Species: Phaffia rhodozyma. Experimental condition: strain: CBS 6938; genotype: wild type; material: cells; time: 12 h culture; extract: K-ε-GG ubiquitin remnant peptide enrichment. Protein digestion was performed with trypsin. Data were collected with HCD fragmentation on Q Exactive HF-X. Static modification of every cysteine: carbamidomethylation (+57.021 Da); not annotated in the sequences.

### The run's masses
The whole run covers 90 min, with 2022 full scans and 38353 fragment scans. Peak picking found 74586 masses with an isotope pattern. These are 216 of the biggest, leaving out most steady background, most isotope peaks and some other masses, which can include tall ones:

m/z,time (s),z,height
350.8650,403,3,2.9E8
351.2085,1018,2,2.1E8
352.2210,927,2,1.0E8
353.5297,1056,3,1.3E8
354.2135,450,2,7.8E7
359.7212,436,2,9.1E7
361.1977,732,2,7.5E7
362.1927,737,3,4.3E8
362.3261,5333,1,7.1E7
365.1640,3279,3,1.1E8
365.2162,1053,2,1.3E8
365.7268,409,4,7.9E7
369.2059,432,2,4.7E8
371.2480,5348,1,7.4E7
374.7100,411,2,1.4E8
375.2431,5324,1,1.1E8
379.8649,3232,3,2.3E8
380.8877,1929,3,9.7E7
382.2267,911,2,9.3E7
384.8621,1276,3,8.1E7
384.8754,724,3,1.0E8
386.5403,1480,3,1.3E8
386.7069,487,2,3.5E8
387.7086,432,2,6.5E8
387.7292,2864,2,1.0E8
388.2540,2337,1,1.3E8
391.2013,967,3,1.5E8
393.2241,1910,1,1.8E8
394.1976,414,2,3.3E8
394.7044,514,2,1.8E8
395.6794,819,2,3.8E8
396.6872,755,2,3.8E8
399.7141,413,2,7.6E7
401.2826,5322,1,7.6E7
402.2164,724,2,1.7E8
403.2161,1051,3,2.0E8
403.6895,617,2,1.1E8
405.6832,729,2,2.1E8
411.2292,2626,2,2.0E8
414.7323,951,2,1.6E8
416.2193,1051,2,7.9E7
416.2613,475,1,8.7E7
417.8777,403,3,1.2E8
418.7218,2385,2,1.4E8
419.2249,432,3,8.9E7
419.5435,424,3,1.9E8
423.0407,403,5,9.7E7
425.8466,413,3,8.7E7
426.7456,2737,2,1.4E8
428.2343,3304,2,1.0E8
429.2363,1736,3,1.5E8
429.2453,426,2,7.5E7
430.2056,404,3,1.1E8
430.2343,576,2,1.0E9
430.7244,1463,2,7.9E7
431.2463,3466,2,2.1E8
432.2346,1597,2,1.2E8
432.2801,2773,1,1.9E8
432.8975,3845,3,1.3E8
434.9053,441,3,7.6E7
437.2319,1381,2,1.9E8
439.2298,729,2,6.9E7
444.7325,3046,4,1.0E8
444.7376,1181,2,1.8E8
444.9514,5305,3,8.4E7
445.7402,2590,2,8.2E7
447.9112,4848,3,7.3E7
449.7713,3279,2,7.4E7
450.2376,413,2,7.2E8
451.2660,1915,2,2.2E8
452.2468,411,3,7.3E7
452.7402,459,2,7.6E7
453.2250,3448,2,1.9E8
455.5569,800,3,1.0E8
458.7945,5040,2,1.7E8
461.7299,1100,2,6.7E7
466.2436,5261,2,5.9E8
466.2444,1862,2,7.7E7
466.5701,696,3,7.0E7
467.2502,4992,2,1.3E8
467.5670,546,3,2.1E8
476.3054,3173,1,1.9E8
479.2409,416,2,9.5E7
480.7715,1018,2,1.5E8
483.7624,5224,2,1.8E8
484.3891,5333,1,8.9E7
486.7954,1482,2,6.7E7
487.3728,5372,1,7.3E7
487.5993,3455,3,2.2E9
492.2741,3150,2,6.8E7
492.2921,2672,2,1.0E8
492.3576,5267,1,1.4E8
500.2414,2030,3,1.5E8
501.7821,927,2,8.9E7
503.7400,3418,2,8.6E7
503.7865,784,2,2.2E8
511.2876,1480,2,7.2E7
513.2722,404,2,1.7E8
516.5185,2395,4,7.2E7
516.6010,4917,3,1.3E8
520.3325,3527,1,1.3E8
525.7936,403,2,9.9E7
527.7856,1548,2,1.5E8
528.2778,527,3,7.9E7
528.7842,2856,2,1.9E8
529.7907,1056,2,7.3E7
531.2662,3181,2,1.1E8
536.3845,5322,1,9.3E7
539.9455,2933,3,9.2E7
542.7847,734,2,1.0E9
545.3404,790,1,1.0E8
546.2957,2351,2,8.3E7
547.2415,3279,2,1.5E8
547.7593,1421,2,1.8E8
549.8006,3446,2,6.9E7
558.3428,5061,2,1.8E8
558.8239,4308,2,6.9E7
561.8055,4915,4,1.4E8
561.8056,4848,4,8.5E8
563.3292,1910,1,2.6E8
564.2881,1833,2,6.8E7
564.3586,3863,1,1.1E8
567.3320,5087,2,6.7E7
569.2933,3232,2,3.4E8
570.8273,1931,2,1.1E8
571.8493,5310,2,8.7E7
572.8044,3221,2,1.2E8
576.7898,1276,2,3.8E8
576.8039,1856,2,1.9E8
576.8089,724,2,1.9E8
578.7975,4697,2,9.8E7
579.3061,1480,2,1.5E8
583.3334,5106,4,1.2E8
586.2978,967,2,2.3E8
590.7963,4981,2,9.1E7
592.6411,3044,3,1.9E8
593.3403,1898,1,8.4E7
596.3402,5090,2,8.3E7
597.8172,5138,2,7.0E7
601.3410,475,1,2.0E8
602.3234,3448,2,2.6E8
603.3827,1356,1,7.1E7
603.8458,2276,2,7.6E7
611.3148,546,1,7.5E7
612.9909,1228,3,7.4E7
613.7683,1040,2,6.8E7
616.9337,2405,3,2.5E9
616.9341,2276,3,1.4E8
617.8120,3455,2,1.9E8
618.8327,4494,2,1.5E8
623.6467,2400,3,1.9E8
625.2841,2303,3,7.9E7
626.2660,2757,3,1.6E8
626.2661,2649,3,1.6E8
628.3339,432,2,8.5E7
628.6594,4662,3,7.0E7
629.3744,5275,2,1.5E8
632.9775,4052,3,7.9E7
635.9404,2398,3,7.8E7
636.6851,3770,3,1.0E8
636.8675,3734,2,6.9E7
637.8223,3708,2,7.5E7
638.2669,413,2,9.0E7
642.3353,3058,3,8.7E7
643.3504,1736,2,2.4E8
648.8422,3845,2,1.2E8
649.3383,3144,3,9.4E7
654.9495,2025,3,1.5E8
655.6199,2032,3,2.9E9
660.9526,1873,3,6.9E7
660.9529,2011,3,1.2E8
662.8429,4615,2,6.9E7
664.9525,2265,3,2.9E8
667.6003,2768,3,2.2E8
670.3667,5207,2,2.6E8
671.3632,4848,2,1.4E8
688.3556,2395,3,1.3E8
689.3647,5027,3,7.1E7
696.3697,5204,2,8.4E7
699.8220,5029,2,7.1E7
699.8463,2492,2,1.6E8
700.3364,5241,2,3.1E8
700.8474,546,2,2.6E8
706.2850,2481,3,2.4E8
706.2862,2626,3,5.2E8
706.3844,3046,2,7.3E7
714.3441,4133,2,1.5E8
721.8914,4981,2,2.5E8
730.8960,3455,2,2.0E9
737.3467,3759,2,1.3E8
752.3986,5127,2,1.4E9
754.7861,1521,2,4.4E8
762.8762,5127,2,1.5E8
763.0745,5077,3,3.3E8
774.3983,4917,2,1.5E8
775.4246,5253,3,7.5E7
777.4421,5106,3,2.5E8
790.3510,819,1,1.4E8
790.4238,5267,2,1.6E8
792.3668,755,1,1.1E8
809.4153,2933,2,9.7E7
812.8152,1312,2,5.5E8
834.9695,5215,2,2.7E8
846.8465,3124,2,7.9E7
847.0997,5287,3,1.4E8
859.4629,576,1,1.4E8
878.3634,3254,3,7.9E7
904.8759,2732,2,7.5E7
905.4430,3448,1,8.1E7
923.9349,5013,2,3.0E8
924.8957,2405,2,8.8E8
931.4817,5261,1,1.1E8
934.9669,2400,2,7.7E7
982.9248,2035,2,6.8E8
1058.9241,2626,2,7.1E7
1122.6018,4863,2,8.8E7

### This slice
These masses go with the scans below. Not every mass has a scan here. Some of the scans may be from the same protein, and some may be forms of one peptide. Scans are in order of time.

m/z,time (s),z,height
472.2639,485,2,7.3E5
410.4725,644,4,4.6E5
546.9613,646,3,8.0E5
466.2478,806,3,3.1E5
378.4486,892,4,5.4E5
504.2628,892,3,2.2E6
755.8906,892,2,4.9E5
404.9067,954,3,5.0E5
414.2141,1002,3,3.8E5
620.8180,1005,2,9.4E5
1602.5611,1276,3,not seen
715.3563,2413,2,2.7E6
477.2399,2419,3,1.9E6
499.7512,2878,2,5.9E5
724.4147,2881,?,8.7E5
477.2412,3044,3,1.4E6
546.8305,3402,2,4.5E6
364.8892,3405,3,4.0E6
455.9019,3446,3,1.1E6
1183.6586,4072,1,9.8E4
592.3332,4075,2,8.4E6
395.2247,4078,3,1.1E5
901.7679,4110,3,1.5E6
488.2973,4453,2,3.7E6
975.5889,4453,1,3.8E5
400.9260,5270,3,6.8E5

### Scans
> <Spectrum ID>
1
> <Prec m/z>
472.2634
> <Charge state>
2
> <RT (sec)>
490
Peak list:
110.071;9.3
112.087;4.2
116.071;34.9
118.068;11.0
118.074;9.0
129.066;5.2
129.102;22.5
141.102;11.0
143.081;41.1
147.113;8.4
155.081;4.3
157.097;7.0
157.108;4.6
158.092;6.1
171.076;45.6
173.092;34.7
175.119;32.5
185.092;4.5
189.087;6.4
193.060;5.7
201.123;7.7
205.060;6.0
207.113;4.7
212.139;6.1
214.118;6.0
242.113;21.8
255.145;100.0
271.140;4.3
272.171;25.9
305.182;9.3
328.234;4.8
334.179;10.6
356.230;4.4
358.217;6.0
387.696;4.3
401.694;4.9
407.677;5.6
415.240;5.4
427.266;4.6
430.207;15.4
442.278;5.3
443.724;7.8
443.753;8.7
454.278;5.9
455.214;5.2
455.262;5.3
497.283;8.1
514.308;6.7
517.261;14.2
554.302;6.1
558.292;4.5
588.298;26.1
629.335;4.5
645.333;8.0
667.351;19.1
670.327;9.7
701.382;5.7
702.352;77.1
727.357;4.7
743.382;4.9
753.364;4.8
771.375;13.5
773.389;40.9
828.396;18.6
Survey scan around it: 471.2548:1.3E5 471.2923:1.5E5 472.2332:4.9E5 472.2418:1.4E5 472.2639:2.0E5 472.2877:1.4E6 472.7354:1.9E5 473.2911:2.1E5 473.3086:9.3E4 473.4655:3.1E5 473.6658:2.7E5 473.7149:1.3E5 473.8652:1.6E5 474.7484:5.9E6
Matched peaks: 147.11 = y1; 305.18 = y3; 517.26 = y5; 588.30 = y6; 701.38 = y7; 356.23 = b2; 427.27 = b3; 129.10 = y1-H2O; 328.23 = a2
Best hit: K(gg)LAPDGTK (confidence 0.90)

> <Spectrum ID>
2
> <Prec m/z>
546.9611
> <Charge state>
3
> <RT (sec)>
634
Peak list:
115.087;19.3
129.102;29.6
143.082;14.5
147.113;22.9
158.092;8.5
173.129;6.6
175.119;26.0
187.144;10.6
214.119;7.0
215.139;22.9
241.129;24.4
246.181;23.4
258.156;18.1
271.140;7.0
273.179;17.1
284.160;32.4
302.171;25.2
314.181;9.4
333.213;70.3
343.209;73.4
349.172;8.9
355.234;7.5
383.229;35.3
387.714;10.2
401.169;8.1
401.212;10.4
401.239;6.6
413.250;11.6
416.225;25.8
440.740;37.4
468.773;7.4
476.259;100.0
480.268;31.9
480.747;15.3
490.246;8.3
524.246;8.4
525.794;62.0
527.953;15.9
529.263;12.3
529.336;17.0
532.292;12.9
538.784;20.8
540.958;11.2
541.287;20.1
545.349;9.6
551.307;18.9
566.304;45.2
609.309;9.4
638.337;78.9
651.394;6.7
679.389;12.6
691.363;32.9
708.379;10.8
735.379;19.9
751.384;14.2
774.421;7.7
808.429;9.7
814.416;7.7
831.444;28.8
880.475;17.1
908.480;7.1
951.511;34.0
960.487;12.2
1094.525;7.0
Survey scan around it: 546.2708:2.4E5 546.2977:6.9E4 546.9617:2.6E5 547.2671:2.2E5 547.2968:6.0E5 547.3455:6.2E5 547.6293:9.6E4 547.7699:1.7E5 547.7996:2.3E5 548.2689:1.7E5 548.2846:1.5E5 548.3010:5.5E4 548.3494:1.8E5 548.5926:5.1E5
Matched peaks: 147.11 = y1; 545.35 = y3; 273.18 = y3^2; 774.42 = y5; 387.71 = y5^2; 831.44 = y6; 416.23 = y6^2; 960.49 = y7; 480.75 = y7^2; 691.36 = y11^2; 258.16 = b2; 566.30 = b5; 679.39 = b6; 808.43 = b7; 490.25 = b9^2; 1094.53 = b10; 129.10 = y1-H2O; 814.42 = y6-NH3; 241.13 = b2-NH3; 651.39 = a6; 540.96 = precursor-H2O^3; 541.29 = precursor-NH3^3
Best hit: TRPPNLEGNDK(gg)RK (confidence 0.99)

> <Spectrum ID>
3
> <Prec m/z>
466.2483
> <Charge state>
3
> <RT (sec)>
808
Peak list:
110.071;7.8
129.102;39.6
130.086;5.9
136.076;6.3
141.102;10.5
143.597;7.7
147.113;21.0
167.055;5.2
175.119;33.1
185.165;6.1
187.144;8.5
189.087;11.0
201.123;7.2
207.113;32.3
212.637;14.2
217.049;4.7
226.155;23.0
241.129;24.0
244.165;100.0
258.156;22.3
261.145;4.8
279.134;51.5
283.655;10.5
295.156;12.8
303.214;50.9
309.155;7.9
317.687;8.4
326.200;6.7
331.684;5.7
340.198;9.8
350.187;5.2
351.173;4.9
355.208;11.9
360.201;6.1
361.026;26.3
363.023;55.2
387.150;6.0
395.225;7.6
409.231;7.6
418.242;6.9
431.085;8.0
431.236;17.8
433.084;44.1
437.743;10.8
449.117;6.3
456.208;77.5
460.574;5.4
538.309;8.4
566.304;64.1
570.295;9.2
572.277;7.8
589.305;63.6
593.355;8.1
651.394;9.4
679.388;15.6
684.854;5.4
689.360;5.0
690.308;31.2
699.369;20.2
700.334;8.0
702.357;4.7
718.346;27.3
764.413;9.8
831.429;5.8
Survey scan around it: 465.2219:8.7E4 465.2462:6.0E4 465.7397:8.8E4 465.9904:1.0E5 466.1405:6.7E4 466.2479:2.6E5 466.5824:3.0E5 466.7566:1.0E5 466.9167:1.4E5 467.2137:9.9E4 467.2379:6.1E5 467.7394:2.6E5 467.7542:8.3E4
Compared with scan 2, the neutral mass is about 242.14 Da lighter. Shared peaks include scan 2's b2, b5 and b6. Shifted by that mass, divided by the ion's charge: that scan's y3 to 303.21 (y2 here), y6 to 589.31 (y5 here), y6^2 to 295.16 (y5^2 here), y7 to 718.35 (y6 here), y11^2 to 570.30 (y10^2 here).
Matched peaks: 175.12 = y1; 303.21 = y2; 418.24 = y3; 589.31 = y5; 295.16 = y5^2; 718.35 = y6; 831.43 = y7; 570.30 = y10^2; 258.16 = b2; 355.21 = b3; 566.30 = b5; 283.66 = b5^2; 679.39 = b6; 340.20 = b6^2; 143.60 = y2-NH3^2; 572.28 = y5-NH3; 700.33 = y6-H2O; 241.13 = b2-NH3; 331.68 = b6-NH3^2; 538.31 = a5; 651.39 = a6; 460.57 = precursor-NH3^3; 309.16 = int(PPN)
Best hit: TRPPNLEGNDKR (confidence 0.99)

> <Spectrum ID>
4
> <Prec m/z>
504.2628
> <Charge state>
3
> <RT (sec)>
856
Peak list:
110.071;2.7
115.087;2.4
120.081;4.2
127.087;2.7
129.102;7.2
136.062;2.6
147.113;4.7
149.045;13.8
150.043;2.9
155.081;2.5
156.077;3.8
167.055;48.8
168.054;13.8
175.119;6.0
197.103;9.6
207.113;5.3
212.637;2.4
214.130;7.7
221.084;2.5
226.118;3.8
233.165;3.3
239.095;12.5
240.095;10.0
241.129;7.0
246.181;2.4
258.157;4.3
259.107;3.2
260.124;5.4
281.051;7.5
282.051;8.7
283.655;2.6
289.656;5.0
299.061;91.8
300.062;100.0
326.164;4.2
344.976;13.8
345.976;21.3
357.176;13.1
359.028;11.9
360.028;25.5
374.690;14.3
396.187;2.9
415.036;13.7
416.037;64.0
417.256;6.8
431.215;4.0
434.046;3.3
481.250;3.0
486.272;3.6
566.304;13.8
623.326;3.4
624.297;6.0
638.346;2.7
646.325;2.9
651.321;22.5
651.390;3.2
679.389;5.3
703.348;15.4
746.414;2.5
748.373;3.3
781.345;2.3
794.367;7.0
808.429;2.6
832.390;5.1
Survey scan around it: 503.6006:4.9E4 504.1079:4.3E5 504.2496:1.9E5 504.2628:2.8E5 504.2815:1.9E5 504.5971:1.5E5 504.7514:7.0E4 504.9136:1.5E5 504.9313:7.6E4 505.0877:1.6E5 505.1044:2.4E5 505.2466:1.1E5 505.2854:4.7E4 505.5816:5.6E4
Relative to scan 3, this peptide measures about 114.04 Da heavier. The peaks in common include that scan's b2, b5, b5^2, b6 and y1. Shifted by that mass: that scan's y2 to 417.26, y5 to 703.35, y6 to 832.39.
Matched peaks: 175.12 = y1; 417.26 = y2; 646.33 = y4; 703.35 = y5; 832.39 = y6; 258.16 = b2; 566.30 = b5; 283.66 = b5^2; 679.39 = b6; 808.43 = b7; 241.13 = b2-NH3; 481.25 = b9-H2O^2; 651.39 = a6
Best hit: TRPPNLEGNDK(gg)R (confidence 0.90)

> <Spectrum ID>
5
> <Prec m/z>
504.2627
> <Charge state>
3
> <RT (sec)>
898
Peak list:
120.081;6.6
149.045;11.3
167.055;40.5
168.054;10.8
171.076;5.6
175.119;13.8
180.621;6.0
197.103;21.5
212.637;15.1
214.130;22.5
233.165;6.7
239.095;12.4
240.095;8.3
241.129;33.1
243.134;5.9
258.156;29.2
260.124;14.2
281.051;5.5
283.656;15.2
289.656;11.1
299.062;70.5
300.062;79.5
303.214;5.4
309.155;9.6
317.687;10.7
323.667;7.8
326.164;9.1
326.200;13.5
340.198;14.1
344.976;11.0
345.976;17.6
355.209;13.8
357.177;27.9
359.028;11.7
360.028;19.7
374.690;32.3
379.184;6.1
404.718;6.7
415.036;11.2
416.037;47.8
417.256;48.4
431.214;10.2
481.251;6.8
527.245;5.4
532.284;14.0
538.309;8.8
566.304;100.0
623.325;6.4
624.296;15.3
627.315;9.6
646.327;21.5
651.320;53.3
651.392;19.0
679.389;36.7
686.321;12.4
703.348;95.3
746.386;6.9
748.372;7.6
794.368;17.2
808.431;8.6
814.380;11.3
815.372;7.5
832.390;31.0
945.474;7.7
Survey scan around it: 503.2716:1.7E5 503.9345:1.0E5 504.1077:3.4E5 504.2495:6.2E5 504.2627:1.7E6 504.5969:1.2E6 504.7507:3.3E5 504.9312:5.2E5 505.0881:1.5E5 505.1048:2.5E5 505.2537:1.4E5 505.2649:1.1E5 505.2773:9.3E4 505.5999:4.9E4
Same precursor as scan 4. Recurring here: scan 4's b5^2, b6, b7, y1, y2, y4, y5 and y6.
Matched peaks: 175.12 = y1; 417.26 = y2; 532.28 = y3; 646.33 = y4; 323.67 = y4^2; 703.35 = y5; 832.39 = y6; 945.47 = y7; 627.32 = y10^2; 258.16 = b2; 355.21 = b3; 566.30 = b5; 283.66 = b5^2; 679.39 = b6; 340.20 = b6^2; 808.43 = b7; 404.72 = b7^2; 686.32 = y5-NH3; 814.38 = y6-H2O; 815.37 = y6-NH3; 241.13 = b2-NH3; 538.31 = a5; 651.39 = a6; 243.13 = int(LE); 309.16 = int(PPN); 357.18 = int(NLE)
Best hit: TRPPNLEGNDK(gg)R (confidence 0.99)

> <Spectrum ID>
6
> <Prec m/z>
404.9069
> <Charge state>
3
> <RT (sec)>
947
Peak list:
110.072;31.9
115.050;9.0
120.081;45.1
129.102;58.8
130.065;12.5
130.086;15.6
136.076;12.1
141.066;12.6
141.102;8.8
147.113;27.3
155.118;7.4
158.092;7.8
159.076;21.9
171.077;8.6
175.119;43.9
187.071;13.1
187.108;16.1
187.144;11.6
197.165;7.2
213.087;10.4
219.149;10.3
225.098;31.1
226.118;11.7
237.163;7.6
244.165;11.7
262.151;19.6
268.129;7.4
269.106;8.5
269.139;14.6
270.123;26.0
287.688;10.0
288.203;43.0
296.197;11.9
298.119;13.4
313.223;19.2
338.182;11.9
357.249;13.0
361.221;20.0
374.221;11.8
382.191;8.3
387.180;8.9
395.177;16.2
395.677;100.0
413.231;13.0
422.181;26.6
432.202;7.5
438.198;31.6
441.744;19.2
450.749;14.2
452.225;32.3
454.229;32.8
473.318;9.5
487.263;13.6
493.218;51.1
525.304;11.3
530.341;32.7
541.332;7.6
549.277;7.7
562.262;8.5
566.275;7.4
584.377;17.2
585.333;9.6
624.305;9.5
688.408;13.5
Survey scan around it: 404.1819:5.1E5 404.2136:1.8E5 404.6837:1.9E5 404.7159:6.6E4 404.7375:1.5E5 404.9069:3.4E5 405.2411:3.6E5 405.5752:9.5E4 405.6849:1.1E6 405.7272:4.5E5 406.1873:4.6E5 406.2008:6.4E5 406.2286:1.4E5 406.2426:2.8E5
Matched peaks: 175.12 = y1; 288.20 = y2; 530.34 = y3; 688.41 = y5; 450.75 = y7^2; 313.22 = b3; 525.30 = b5; 158.09 = y1-NH3; 441.74 = y7-H2O^2; 296.20 = b3-NH3
Best hit: KLAPDGTK(gg)IR (confidence 0.99)

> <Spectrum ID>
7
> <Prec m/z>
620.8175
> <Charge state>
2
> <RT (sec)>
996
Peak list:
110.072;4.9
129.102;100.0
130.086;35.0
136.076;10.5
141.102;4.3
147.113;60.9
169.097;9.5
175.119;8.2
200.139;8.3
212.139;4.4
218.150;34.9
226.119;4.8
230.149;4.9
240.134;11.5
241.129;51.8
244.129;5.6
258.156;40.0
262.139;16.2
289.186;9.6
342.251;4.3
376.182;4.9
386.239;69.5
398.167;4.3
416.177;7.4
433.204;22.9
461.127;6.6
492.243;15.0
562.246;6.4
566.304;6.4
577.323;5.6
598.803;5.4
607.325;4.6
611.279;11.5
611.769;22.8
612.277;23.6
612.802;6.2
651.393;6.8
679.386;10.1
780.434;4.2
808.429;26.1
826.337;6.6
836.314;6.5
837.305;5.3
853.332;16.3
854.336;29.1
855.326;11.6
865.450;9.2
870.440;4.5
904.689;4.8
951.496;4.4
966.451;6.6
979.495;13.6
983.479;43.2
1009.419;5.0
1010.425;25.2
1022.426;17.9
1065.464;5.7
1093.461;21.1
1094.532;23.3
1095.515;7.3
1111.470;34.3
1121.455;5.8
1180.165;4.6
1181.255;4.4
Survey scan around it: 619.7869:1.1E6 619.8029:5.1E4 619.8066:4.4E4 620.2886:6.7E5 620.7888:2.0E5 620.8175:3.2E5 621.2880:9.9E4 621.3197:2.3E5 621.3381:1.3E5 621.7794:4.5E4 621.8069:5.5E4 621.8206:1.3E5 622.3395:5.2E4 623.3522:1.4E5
Against scan 3, this peptide measures about 156.10 Da lighter. Recurring here: that scan's b2, b5 and b6. Shifted by that mass, divided by the ion's charge: scan 3's y2 to 147.11 (y1 here), y3 to 262.14 (y2 here), y5 to 433.20 (y4 here), y6 to 562.25 (y5 here), y10^2 to 492.24 (y9^2 here).
Matched peaks: 147.11 = y1; 262.14 = y2; 376.18 = y3; 433.20 = y4; 562.25 = y5; 983.48 = y9; 492.24 = y9^2; 258.16 = b2; 566.30 = b5; 679.39 = b6; 808.43 = b7; 865.45 = b8; 979.50 = b9; 129.10 = y1-H2O; 130.09 = y1-NH3; 244.13 = y2-H2O; 416.18 = y4-NH3; 966.45 = y9-NH3; 241.13 = b2-NH3; 651.39 = a6; 780.43 = a7; 951.50 = a9
Best hit: TRPPNLEGNDK (confidence 0.99)

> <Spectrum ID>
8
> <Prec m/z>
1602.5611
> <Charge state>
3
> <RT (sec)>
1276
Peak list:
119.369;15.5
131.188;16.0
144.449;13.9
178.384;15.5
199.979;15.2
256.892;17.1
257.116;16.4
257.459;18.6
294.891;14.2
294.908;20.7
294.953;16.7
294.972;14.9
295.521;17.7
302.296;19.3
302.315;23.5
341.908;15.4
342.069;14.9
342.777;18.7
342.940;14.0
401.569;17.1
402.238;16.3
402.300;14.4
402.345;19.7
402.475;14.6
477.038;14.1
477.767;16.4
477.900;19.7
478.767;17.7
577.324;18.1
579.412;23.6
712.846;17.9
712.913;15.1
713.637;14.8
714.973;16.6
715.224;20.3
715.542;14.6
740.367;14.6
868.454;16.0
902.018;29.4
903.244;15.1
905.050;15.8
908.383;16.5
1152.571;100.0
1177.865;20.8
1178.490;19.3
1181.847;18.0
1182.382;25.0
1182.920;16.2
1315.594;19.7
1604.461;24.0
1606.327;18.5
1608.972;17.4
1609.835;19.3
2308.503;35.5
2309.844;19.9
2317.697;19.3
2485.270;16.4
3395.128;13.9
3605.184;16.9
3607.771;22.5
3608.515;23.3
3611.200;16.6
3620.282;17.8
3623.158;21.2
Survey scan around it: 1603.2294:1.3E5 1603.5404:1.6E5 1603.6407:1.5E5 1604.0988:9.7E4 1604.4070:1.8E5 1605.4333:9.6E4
Matched peaks: -
Best hit: unassigned

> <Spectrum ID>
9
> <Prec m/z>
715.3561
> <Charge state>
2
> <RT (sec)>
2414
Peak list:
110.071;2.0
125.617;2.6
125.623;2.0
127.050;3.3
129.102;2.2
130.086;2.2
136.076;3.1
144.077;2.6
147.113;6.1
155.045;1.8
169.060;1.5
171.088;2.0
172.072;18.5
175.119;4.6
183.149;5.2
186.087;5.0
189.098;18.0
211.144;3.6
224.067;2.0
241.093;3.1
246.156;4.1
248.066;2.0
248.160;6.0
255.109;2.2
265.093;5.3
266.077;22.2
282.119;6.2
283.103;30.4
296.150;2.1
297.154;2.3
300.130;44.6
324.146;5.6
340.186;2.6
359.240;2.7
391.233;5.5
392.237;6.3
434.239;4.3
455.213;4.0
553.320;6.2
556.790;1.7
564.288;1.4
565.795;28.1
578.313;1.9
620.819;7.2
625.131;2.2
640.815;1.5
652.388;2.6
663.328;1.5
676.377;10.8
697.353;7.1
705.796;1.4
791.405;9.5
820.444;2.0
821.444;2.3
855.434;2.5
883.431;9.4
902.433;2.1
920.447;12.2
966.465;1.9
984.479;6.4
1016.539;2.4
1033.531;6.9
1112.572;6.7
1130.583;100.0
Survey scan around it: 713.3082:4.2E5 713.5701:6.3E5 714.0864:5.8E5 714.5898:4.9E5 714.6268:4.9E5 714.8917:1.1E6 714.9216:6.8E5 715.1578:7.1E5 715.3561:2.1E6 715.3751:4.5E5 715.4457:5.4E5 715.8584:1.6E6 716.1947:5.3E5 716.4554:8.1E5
Matched peaks: 147.11 = y1; 248.16 = y2; 434.24 = y3; 676.38 = y4; 791.41 = y5; 920.45 = y6; 1033.53 = y7; 1130.58 = y8; 565.80 = y8^2; 172.07 = b2; 300.13 = b3; 129.10 = y1-H2O; 130.09 = y1-NH3; 902.43 = y6-H2O; 1112.57 = y8-H2O; 556.79 = y8-H2O^2; 620.82 = y9-H2O^2; 155.05 = b2-NH3; 282.12 = b3-H2O; 283.10 = b3-NH3; 144.08 = a2; 183.15 = int(PL-CO); 186.09 = int(GQ); 211.14 = int(PL); 340.19 = int(PLE); 455.21 = int(PLED); 697.35 = int(PLEDK(gg)); 883.43 = int(PLEDK(gg)W)
Best hit: NGQPLEDK(gg)WTK (confidence 0.99)

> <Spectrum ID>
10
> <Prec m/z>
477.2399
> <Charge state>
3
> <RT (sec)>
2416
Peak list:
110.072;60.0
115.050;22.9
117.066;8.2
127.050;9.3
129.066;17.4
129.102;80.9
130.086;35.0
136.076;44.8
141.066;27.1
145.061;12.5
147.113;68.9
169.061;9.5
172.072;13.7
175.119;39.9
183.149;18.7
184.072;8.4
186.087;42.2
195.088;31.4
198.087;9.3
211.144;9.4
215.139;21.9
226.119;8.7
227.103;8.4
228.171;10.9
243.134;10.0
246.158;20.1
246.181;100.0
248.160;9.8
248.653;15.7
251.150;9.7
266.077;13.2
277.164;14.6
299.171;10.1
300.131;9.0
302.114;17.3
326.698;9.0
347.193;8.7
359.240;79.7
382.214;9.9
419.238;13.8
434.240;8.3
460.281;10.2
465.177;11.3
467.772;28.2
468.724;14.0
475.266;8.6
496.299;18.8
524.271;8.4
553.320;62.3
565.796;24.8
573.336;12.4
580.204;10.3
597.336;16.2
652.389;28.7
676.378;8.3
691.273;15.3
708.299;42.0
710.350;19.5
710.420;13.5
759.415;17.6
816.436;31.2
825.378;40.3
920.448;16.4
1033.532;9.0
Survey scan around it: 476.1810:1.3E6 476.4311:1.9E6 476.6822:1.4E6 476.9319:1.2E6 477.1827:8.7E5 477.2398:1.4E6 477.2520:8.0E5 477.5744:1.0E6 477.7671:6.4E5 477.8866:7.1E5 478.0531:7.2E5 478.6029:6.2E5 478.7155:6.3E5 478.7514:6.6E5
The same neutral mass as scan 9, at another charge and at about the same time. Recurring here: scan 9's b3, y1, y2, y3, y4, y6, y7 and y8^2.
Matched peaks: 147.11 = y1; 248.16 = y2; 434.24 = y3; 676.38 = y4; 920.45 = y6; 1033.53 = y7; 565.80 = y8^2; 172.07 = b2; 300.13 = b3; 129.10 = y1-H2O; 130.09 = y1-NH3
Best hit: NGQPLEDK(gg)WTK (confidence 0.90)

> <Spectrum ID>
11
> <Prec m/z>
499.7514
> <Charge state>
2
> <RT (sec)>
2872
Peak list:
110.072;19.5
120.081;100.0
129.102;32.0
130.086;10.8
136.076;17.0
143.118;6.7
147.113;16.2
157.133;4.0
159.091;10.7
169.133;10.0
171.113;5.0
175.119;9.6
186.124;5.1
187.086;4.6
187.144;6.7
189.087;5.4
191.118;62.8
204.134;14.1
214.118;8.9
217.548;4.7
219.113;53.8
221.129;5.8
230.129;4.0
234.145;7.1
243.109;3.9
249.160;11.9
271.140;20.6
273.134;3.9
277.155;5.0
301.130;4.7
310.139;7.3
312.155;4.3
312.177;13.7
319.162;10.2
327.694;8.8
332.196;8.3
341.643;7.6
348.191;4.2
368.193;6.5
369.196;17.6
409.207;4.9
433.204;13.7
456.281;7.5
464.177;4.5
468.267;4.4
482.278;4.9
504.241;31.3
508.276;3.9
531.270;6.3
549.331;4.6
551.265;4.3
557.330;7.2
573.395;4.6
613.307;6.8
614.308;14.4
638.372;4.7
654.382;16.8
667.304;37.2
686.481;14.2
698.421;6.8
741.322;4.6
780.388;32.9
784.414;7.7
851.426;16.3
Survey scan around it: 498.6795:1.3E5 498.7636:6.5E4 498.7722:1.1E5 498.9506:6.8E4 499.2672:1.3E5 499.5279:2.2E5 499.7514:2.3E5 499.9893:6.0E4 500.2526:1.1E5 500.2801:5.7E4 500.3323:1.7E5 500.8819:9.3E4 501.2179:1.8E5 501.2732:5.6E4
Matched peaks: 147.11 = y1; 204.13 = y2; 319.16 = y3; 433.20 = y4; 504.24 = y5; 667.30 = y6; 780.39 = y7; 851.43 = y8; 219.11 = b2; 332.20 = b3; 129.10 = y1-H2O; 130.09 = y1-NH3; 186.12 = y2-H2O; 191.12 = a2; 249.16 = int(LY-CO); 277.16 = int(LY); 348.19 = int(ALY); 464.18 = int(YAND); 120.08 = immonium F; 136.08 = immonium Y
Best hit: FALYANDGK (confidence 0.99)

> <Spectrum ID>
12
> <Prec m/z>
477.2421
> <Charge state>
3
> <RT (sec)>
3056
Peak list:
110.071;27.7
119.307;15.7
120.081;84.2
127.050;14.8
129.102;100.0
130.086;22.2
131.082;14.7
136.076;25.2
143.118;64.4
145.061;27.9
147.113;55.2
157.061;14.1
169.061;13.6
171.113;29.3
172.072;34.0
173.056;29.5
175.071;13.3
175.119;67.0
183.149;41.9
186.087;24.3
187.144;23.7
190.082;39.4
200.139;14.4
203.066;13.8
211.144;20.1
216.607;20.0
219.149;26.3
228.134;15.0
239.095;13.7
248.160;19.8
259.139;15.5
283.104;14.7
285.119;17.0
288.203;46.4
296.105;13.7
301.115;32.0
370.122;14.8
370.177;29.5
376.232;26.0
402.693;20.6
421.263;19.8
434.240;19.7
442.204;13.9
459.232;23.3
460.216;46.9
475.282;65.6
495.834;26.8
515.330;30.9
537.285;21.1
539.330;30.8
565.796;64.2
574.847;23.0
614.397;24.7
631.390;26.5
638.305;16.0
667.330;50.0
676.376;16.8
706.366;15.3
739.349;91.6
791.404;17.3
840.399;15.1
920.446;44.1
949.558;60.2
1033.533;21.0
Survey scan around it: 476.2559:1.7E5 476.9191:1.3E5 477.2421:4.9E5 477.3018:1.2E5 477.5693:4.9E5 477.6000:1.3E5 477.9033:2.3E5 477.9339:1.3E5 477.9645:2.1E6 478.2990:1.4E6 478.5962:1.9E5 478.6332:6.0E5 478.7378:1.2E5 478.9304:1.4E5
Same precursor as scan 10, but 11 min later. The peaks in common include scan 10's b2, y1, y2, y3, y4, y6, y7 and y8^2.
Matched peaks: 147.11 = y1; 248.16 = y2; 434.24 = y3; 676.38 = y4; 791.40 = y5; 920.45 = y6; 1033.53 = y7; 565.80 = y8^2; 172.07 = b2; 129.10 = y1-H2O; 130.09 = y1-NH3; 283.10 = b3-NH3
Best hit: NGQPLEDK(gg)WTK (confidence 0.99)

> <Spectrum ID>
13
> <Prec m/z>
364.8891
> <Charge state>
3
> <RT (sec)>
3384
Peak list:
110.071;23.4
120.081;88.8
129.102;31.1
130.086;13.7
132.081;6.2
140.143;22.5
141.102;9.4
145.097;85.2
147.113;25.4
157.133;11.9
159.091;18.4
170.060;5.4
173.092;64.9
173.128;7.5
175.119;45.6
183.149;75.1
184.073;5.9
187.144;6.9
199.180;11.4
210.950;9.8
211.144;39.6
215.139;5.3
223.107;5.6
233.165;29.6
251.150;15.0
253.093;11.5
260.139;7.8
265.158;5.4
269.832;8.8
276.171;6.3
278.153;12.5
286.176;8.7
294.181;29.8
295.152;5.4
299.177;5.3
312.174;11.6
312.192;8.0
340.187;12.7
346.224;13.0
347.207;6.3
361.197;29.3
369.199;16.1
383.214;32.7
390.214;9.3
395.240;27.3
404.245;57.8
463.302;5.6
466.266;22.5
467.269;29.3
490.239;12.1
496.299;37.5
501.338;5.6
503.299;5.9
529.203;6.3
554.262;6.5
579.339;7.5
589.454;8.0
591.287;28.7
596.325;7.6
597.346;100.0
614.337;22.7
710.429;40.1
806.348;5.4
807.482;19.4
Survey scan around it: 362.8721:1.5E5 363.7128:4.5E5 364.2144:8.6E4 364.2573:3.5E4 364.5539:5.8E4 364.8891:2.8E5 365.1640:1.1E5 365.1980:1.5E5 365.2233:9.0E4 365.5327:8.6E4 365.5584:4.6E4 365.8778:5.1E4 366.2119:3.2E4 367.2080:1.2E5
Matched peaks: 175.12 = y1; 312.17 = y2; 383.21 = y3; 496.30 = y4; 597.35 = y5; 299.18 = y5^2; 710.43 = y6; 807.48 = y7; 404.25 = y7^2; 269.83 = y7^3; 173.09 = b2; 286.18 = b3; 295.15 = y2-NH3; 347.21 = y6-NH3^2; 395.24 = y7-H2O^2; 145.10 = a2; 183.15 = int(LP-CO); 187.14 = int(LT-CO); 211.14 = int(LP); 215.14 = int(LT); 294.18 = int(PLT-H2O); 312.19 = int(PLT); 110.07 = immonium H
Best hit: TALPLTLAHR (confidence 0.99)

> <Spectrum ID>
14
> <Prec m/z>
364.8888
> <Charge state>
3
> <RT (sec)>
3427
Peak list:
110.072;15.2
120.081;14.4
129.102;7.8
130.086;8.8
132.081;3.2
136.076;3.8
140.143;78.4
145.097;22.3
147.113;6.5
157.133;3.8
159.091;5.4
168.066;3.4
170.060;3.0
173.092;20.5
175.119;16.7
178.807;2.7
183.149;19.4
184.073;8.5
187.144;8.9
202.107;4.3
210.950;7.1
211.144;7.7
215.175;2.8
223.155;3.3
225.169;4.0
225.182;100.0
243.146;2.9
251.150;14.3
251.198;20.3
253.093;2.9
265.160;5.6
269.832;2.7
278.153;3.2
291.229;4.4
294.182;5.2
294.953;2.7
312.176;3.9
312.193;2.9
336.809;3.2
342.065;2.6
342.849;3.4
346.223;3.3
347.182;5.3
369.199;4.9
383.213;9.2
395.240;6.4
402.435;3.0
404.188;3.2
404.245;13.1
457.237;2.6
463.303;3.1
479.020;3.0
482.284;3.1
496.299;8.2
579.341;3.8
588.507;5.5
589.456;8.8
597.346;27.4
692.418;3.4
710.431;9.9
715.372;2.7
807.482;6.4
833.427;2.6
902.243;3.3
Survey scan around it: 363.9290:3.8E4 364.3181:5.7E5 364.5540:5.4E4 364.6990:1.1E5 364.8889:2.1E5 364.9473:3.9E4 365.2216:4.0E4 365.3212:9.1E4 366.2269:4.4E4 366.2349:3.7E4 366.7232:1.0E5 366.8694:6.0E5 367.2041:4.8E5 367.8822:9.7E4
Same precursor as scan 13. The peaks in common include scan 13's y1, y2, y3, y4, y5, y7, y7^2 and y7^3.
Matched peaks: 175.12 = y1; 312.18 = y2; 383.21 = y3; 496.30 = y4; 597.35 = y5; 807.48 = y7; 404.25 = y7^2; 269.83 = y7^3; 173.09 = b2; 692.42 = y6-H2O; 395.24 = y7-H2O^2; 145.10 = a2; 294.18 = int(PLT-H2O); 312.19 = int(PLT); 110.07 = immonium H
Best hit: TALPLTLAHR (confidence 0.99)

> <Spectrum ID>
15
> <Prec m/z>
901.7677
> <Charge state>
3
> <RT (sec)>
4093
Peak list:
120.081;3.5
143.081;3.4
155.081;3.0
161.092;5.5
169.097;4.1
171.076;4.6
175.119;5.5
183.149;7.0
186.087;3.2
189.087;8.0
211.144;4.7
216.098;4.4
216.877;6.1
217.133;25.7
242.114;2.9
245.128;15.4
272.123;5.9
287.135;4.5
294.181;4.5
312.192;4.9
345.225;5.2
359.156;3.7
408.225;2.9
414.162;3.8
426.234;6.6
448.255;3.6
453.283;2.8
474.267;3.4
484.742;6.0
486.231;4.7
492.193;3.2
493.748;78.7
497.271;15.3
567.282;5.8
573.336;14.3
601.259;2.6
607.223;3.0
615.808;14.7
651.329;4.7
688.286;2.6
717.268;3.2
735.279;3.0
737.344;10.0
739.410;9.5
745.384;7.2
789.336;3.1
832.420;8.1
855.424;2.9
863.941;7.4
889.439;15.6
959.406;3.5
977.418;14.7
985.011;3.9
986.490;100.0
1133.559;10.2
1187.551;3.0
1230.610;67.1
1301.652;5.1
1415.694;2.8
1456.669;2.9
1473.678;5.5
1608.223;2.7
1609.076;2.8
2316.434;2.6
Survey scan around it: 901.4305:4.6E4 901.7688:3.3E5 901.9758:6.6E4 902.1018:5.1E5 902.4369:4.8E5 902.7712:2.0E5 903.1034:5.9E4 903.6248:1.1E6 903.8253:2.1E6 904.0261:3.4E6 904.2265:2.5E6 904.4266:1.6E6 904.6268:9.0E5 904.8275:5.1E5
Matched peaks: 175.12 = y1; 345.23 = y3; 474.27 = y4; 573.34 = y5; 745.38 = y7; 832.42 = y8; 889.44 = y9; 986.49 = y10; 493.75 = y10^2; 1133.56 = y11; 567.28 = y11^2; 1230.61 = y12; 615.81 = y12^2; 1301.65 = y13; 651.33 = y13^2; 1415.69 = y14; 863.94 = y17^2; 985.01 = y18^2; 189.09 = b2; 492.19 = b5; 607.22 = b6; 735.28 = b7; 977.42 = b8; 1187.55 = b10; 1473.68 = b13; 737.34 = b13^2; 484.74 = y10-H2O^2; 855.42 = y17-NH3^2; 171.08 = b2-H2O; 272.12 = b3-H2O; 359.16 = b4-H2O; 717.27 = b7-H2O; 959.41 = b8-H2O; 161.09 = a2; 155.08 = int(PG); 169.10 = int(AP); 183.15 = int(PL-CO); 186.09 = int(NA); 211.14 = int(PL); 216.10 = int(TN); 217.13 = int(PF-CO); 242.11 = int(PGS); 245.13 = int(PF); 287.14 = int(TNA); 294.18 = int(PLT-H2O); 312.19 = int(PLT); 414.16 = int(PGSGD); 426.23 = int(PLTN); 453.28 = int(K(gg)PL); 486.23 = int(DQK(gg)); 497.27 = int(PLTNA); 601.26 = int(DDQK(gg)); 120.08 = immonium F
Best hit: TSTSDDQK(gg)PLTNAPFPGSGDVEAVR (confidence 0.99)

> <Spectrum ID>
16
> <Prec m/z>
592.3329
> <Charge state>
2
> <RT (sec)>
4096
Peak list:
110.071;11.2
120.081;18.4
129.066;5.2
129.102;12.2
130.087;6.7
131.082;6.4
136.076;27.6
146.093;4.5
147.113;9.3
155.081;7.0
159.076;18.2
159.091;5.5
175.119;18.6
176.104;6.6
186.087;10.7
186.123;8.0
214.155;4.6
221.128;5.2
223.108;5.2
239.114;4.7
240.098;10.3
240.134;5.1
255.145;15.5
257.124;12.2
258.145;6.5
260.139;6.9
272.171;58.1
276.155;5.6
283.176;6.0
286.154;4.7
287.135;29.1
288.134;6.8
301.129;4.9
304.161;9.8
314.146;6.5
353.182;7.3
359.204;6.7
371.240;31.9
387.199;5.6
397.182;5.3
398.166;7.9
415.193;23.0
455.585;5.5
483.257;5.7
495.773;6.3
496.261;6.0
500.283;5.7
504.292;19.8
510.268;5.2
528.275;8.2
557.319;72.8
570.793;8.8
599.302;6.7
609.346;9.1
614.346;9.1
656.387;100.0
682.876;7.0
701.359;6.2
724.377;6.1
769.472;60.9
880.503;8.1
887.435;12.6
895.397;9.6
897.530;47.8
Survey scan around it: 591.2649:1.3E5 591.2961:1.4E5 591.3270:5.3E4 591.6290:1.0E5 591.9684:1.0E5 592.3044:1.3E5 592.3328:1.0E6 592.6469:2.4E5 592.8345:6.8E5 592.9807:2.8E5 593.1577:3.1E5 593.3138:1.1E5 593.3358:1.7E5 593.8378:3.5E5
Matched peaks: 175.12 = y1; 272.17 = y2; 371.24 = y3; 557.32 = y4; 656.39 = y5; 769.47 = y6; 897.53 = y7; 159.08 = b2; 287.14 = b3; 415.19 = b4; 528.28 = b5; 255.15 = y2-NH3; 880.50 = y7-NH3; 397.18 = b4-H2O; 398.17 = b4-NH3; 510.27 = b5-H2O; 131.08 = a2; 387.20 = a4; 500.28 = a5; 186.09 = int(GQ); 257.12 = int(QQ); 286.15 = int(VW); 314.15 = int(GQQ); 159.09 = immonium W
Best hit: TGQQIVWVPR (confidence 0.99)

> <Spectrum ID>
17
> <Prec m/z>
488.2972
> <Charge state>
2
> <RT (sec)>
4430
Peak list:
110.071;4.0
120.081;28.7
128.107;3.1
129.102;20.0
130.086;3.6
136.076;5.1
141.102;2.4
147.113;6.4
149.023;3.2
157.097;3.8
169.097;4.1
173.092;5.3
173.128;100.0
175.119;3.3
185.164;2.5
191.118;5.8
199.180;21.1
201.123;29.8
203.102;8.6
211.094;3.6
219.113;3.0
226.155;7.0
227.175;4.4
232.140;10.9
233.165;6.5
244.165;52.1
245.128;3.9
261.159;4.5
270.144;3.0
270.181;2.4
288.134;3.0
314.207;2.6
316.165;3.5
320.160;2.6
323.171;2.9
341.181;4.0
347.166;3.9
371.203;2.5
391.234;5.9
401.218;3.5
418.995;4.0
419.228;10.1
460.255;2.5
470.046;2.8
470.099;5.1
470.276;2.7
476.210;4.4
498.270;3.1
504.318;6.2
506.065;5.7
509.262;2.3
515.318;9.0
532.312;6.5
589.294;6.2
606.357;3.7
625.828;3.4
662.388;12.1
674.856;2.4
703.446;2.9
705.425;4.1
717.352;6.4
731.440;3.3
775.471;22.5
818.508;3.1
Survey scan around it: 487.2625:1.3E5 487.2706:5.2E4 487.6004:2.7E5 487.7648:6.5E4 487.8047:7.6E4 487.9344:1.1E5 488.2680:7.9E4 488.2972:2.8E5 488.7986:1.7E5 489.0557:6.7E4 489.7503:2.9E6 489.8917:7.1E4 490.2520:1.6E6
Matched peaks: 147.11 = y1; 244.17 = y2; 515.32 = y5; 662.39 = y6; 775.47 = y7; 201.12 = b2; 314.21 = b3; 129.10 = y1-H2O; 130.09 = y1-NH3; 226.16 = y2-H2O; 173.13 = a2; 233.17 = int(LF-CO); 261.16 = int(LF); 419.23 = int(LFTG); 120.08 = immonium F
Best hit: TVLFTGIPK (confidence 0.99)

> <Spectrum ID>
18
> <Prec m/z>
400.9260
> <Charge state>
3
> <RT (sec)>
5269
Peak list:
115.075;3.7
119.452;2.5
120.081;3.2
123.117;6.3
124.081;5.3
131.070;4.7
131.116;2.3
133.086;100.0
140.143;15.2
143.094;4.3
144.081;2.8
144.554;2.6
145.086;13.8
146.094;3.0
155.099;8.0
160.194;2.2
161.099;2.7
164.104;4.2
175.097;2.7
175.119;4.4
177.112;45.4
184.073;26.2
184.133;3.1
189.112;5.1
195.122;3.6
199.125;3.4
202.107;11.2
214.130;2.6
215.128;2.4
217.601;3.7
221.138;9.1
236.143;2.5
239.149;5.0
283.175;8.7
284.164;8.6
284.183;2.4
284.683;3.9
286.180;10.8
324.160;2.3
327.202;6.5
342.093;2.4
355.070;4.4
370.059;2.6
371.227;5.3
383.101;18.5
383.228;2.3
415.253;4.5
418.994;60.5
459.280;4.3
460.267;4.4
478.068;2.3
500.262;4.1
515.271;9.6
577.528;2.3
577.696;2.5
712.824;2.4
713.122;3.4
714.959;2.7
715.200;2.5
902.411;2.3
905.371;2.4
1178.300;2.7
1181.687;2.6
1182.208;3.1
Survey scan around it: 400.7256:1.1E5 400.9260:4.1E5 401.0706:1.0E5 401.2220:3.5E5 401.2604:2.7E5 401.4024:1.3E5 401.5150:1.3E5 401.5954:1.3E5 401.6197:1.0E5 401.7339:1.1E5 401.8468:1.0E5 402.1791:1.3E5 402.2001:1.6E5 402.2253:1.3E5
Matched peaks: -
Best hit: not identified

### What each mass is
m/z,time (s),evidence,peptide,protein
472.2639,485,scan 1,K(gg)LAPDGTK,Alkyl hydroperoxide reductase/peroxiredoxin (A0A0F7SHL4)
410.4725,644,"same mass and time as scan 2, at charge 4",TRPPNLEGNDK(gg)RK,Uncharacterized conserved protein (A0A0F7SK20)
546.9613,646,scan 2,TRPPNLEGNDK(gg)RK,Uncharacterized conserved protein (A0A0F7SK20)
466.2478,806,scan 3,TRPPNLEGNDKR,Uncharacterized conserved protein (A0A0F7SK20)
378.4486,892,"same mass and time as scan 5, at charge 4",TRPPNLEGNDK(gg)R,Uncharacterized conserved protein (A0A0F7SK20)
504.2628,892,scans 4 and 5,TRPPNLEGNDK(gg)R,Uncharacterized conserved protein (A0A0F7SK20)
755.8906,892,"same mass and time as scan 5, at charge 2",TRPPNLEGNDK(gg)R,Uncharacterized conserved protein (A0A0F7SK20)
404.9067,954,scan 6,KLAPDGTK(gg)IR,Alkyl hydroperoxide reductase/peroxiredoxin (A0A0F7SHL4)
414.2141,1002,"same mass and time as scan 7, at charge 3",TRPPNLEGNDK,Uncharacterized conserved protein (A0A0F7SK20)
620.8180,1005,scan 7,TRPPNLEGNDK,Uncharacterized conserved protein (A0A0F7SK20)
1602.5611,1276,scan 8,not assigned,-
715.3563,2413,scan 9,NGQPLEDK(gg)WTK,Uncharacterized conserved protein (A0A0F7SK20)
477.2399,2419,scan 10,NGQPLEDK(gg)WTK,Uncharacterized conserved protein (A0A0F7SK20)
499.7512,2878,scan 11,FALYANDGK,Alkyl hydroperoxide reductase/peroxiredoxin (A0A0F7SHL4)
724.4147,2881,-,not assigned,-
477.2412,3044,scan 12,NGQPLEDK(gg)WTK,Uncharacterized conserved protein (A0A0F7SK20)
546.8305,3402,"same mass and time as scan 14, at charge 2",TALPLTLAHR,Uncharacterized conserved protein (A0A0F7SK20)
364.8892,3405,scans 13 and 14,TALPLTLAHR,Uncharacterized conserved protein (A0A0F7SK20)
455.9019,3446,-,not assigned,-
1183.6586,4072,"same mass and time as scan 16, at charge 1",TGQQIVWVPR,Uncharacterized conserved protein (A0A0F7SK20)
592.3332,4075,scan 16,TGQQIVWVPR,Uncharacterized conserved protein (A0A0F7SK20)
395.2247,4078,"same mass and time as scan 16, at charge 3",TGQQIVWVPR,Uncharacterized conserved protein (A0A0F7SK20)
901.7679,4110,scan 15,TSTSDDQK(gg)PLTNAPFPGSGDVEAVR,Uncharacterized conserved protein (A0A0F7SK20)
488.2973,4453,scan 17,TVLFTGIPK,Uncharacterized conserved protein (A0A0F7SK20)
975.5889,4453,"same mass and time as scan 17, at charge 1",TVLFTGIPK,Uncharacterized conserved protein (A0A0F7SK20)
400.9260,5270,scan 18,not assigned,-

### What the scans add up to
- Scans 1, 6 and 11: 3 peptides of Alkyl hydroperoxide reductase/peroxiredoxin (A0A0F7SHL4, Phaffia rhodozyma). These scans cover residues 106-115 and 146-154 of its 179 residues.
- Scans 2, 3, 4, 5, 7, 9, 10, 12, 13, 14, 15, 16 and 17: 8 peptides of Uncharacterized conserved protein (A0A0F7SK20, Phaffia rhodozyma). These scans cover residues 192-200, 271-281, 737-746, 772-796, 811-823 and 845-854 of its 901 residues.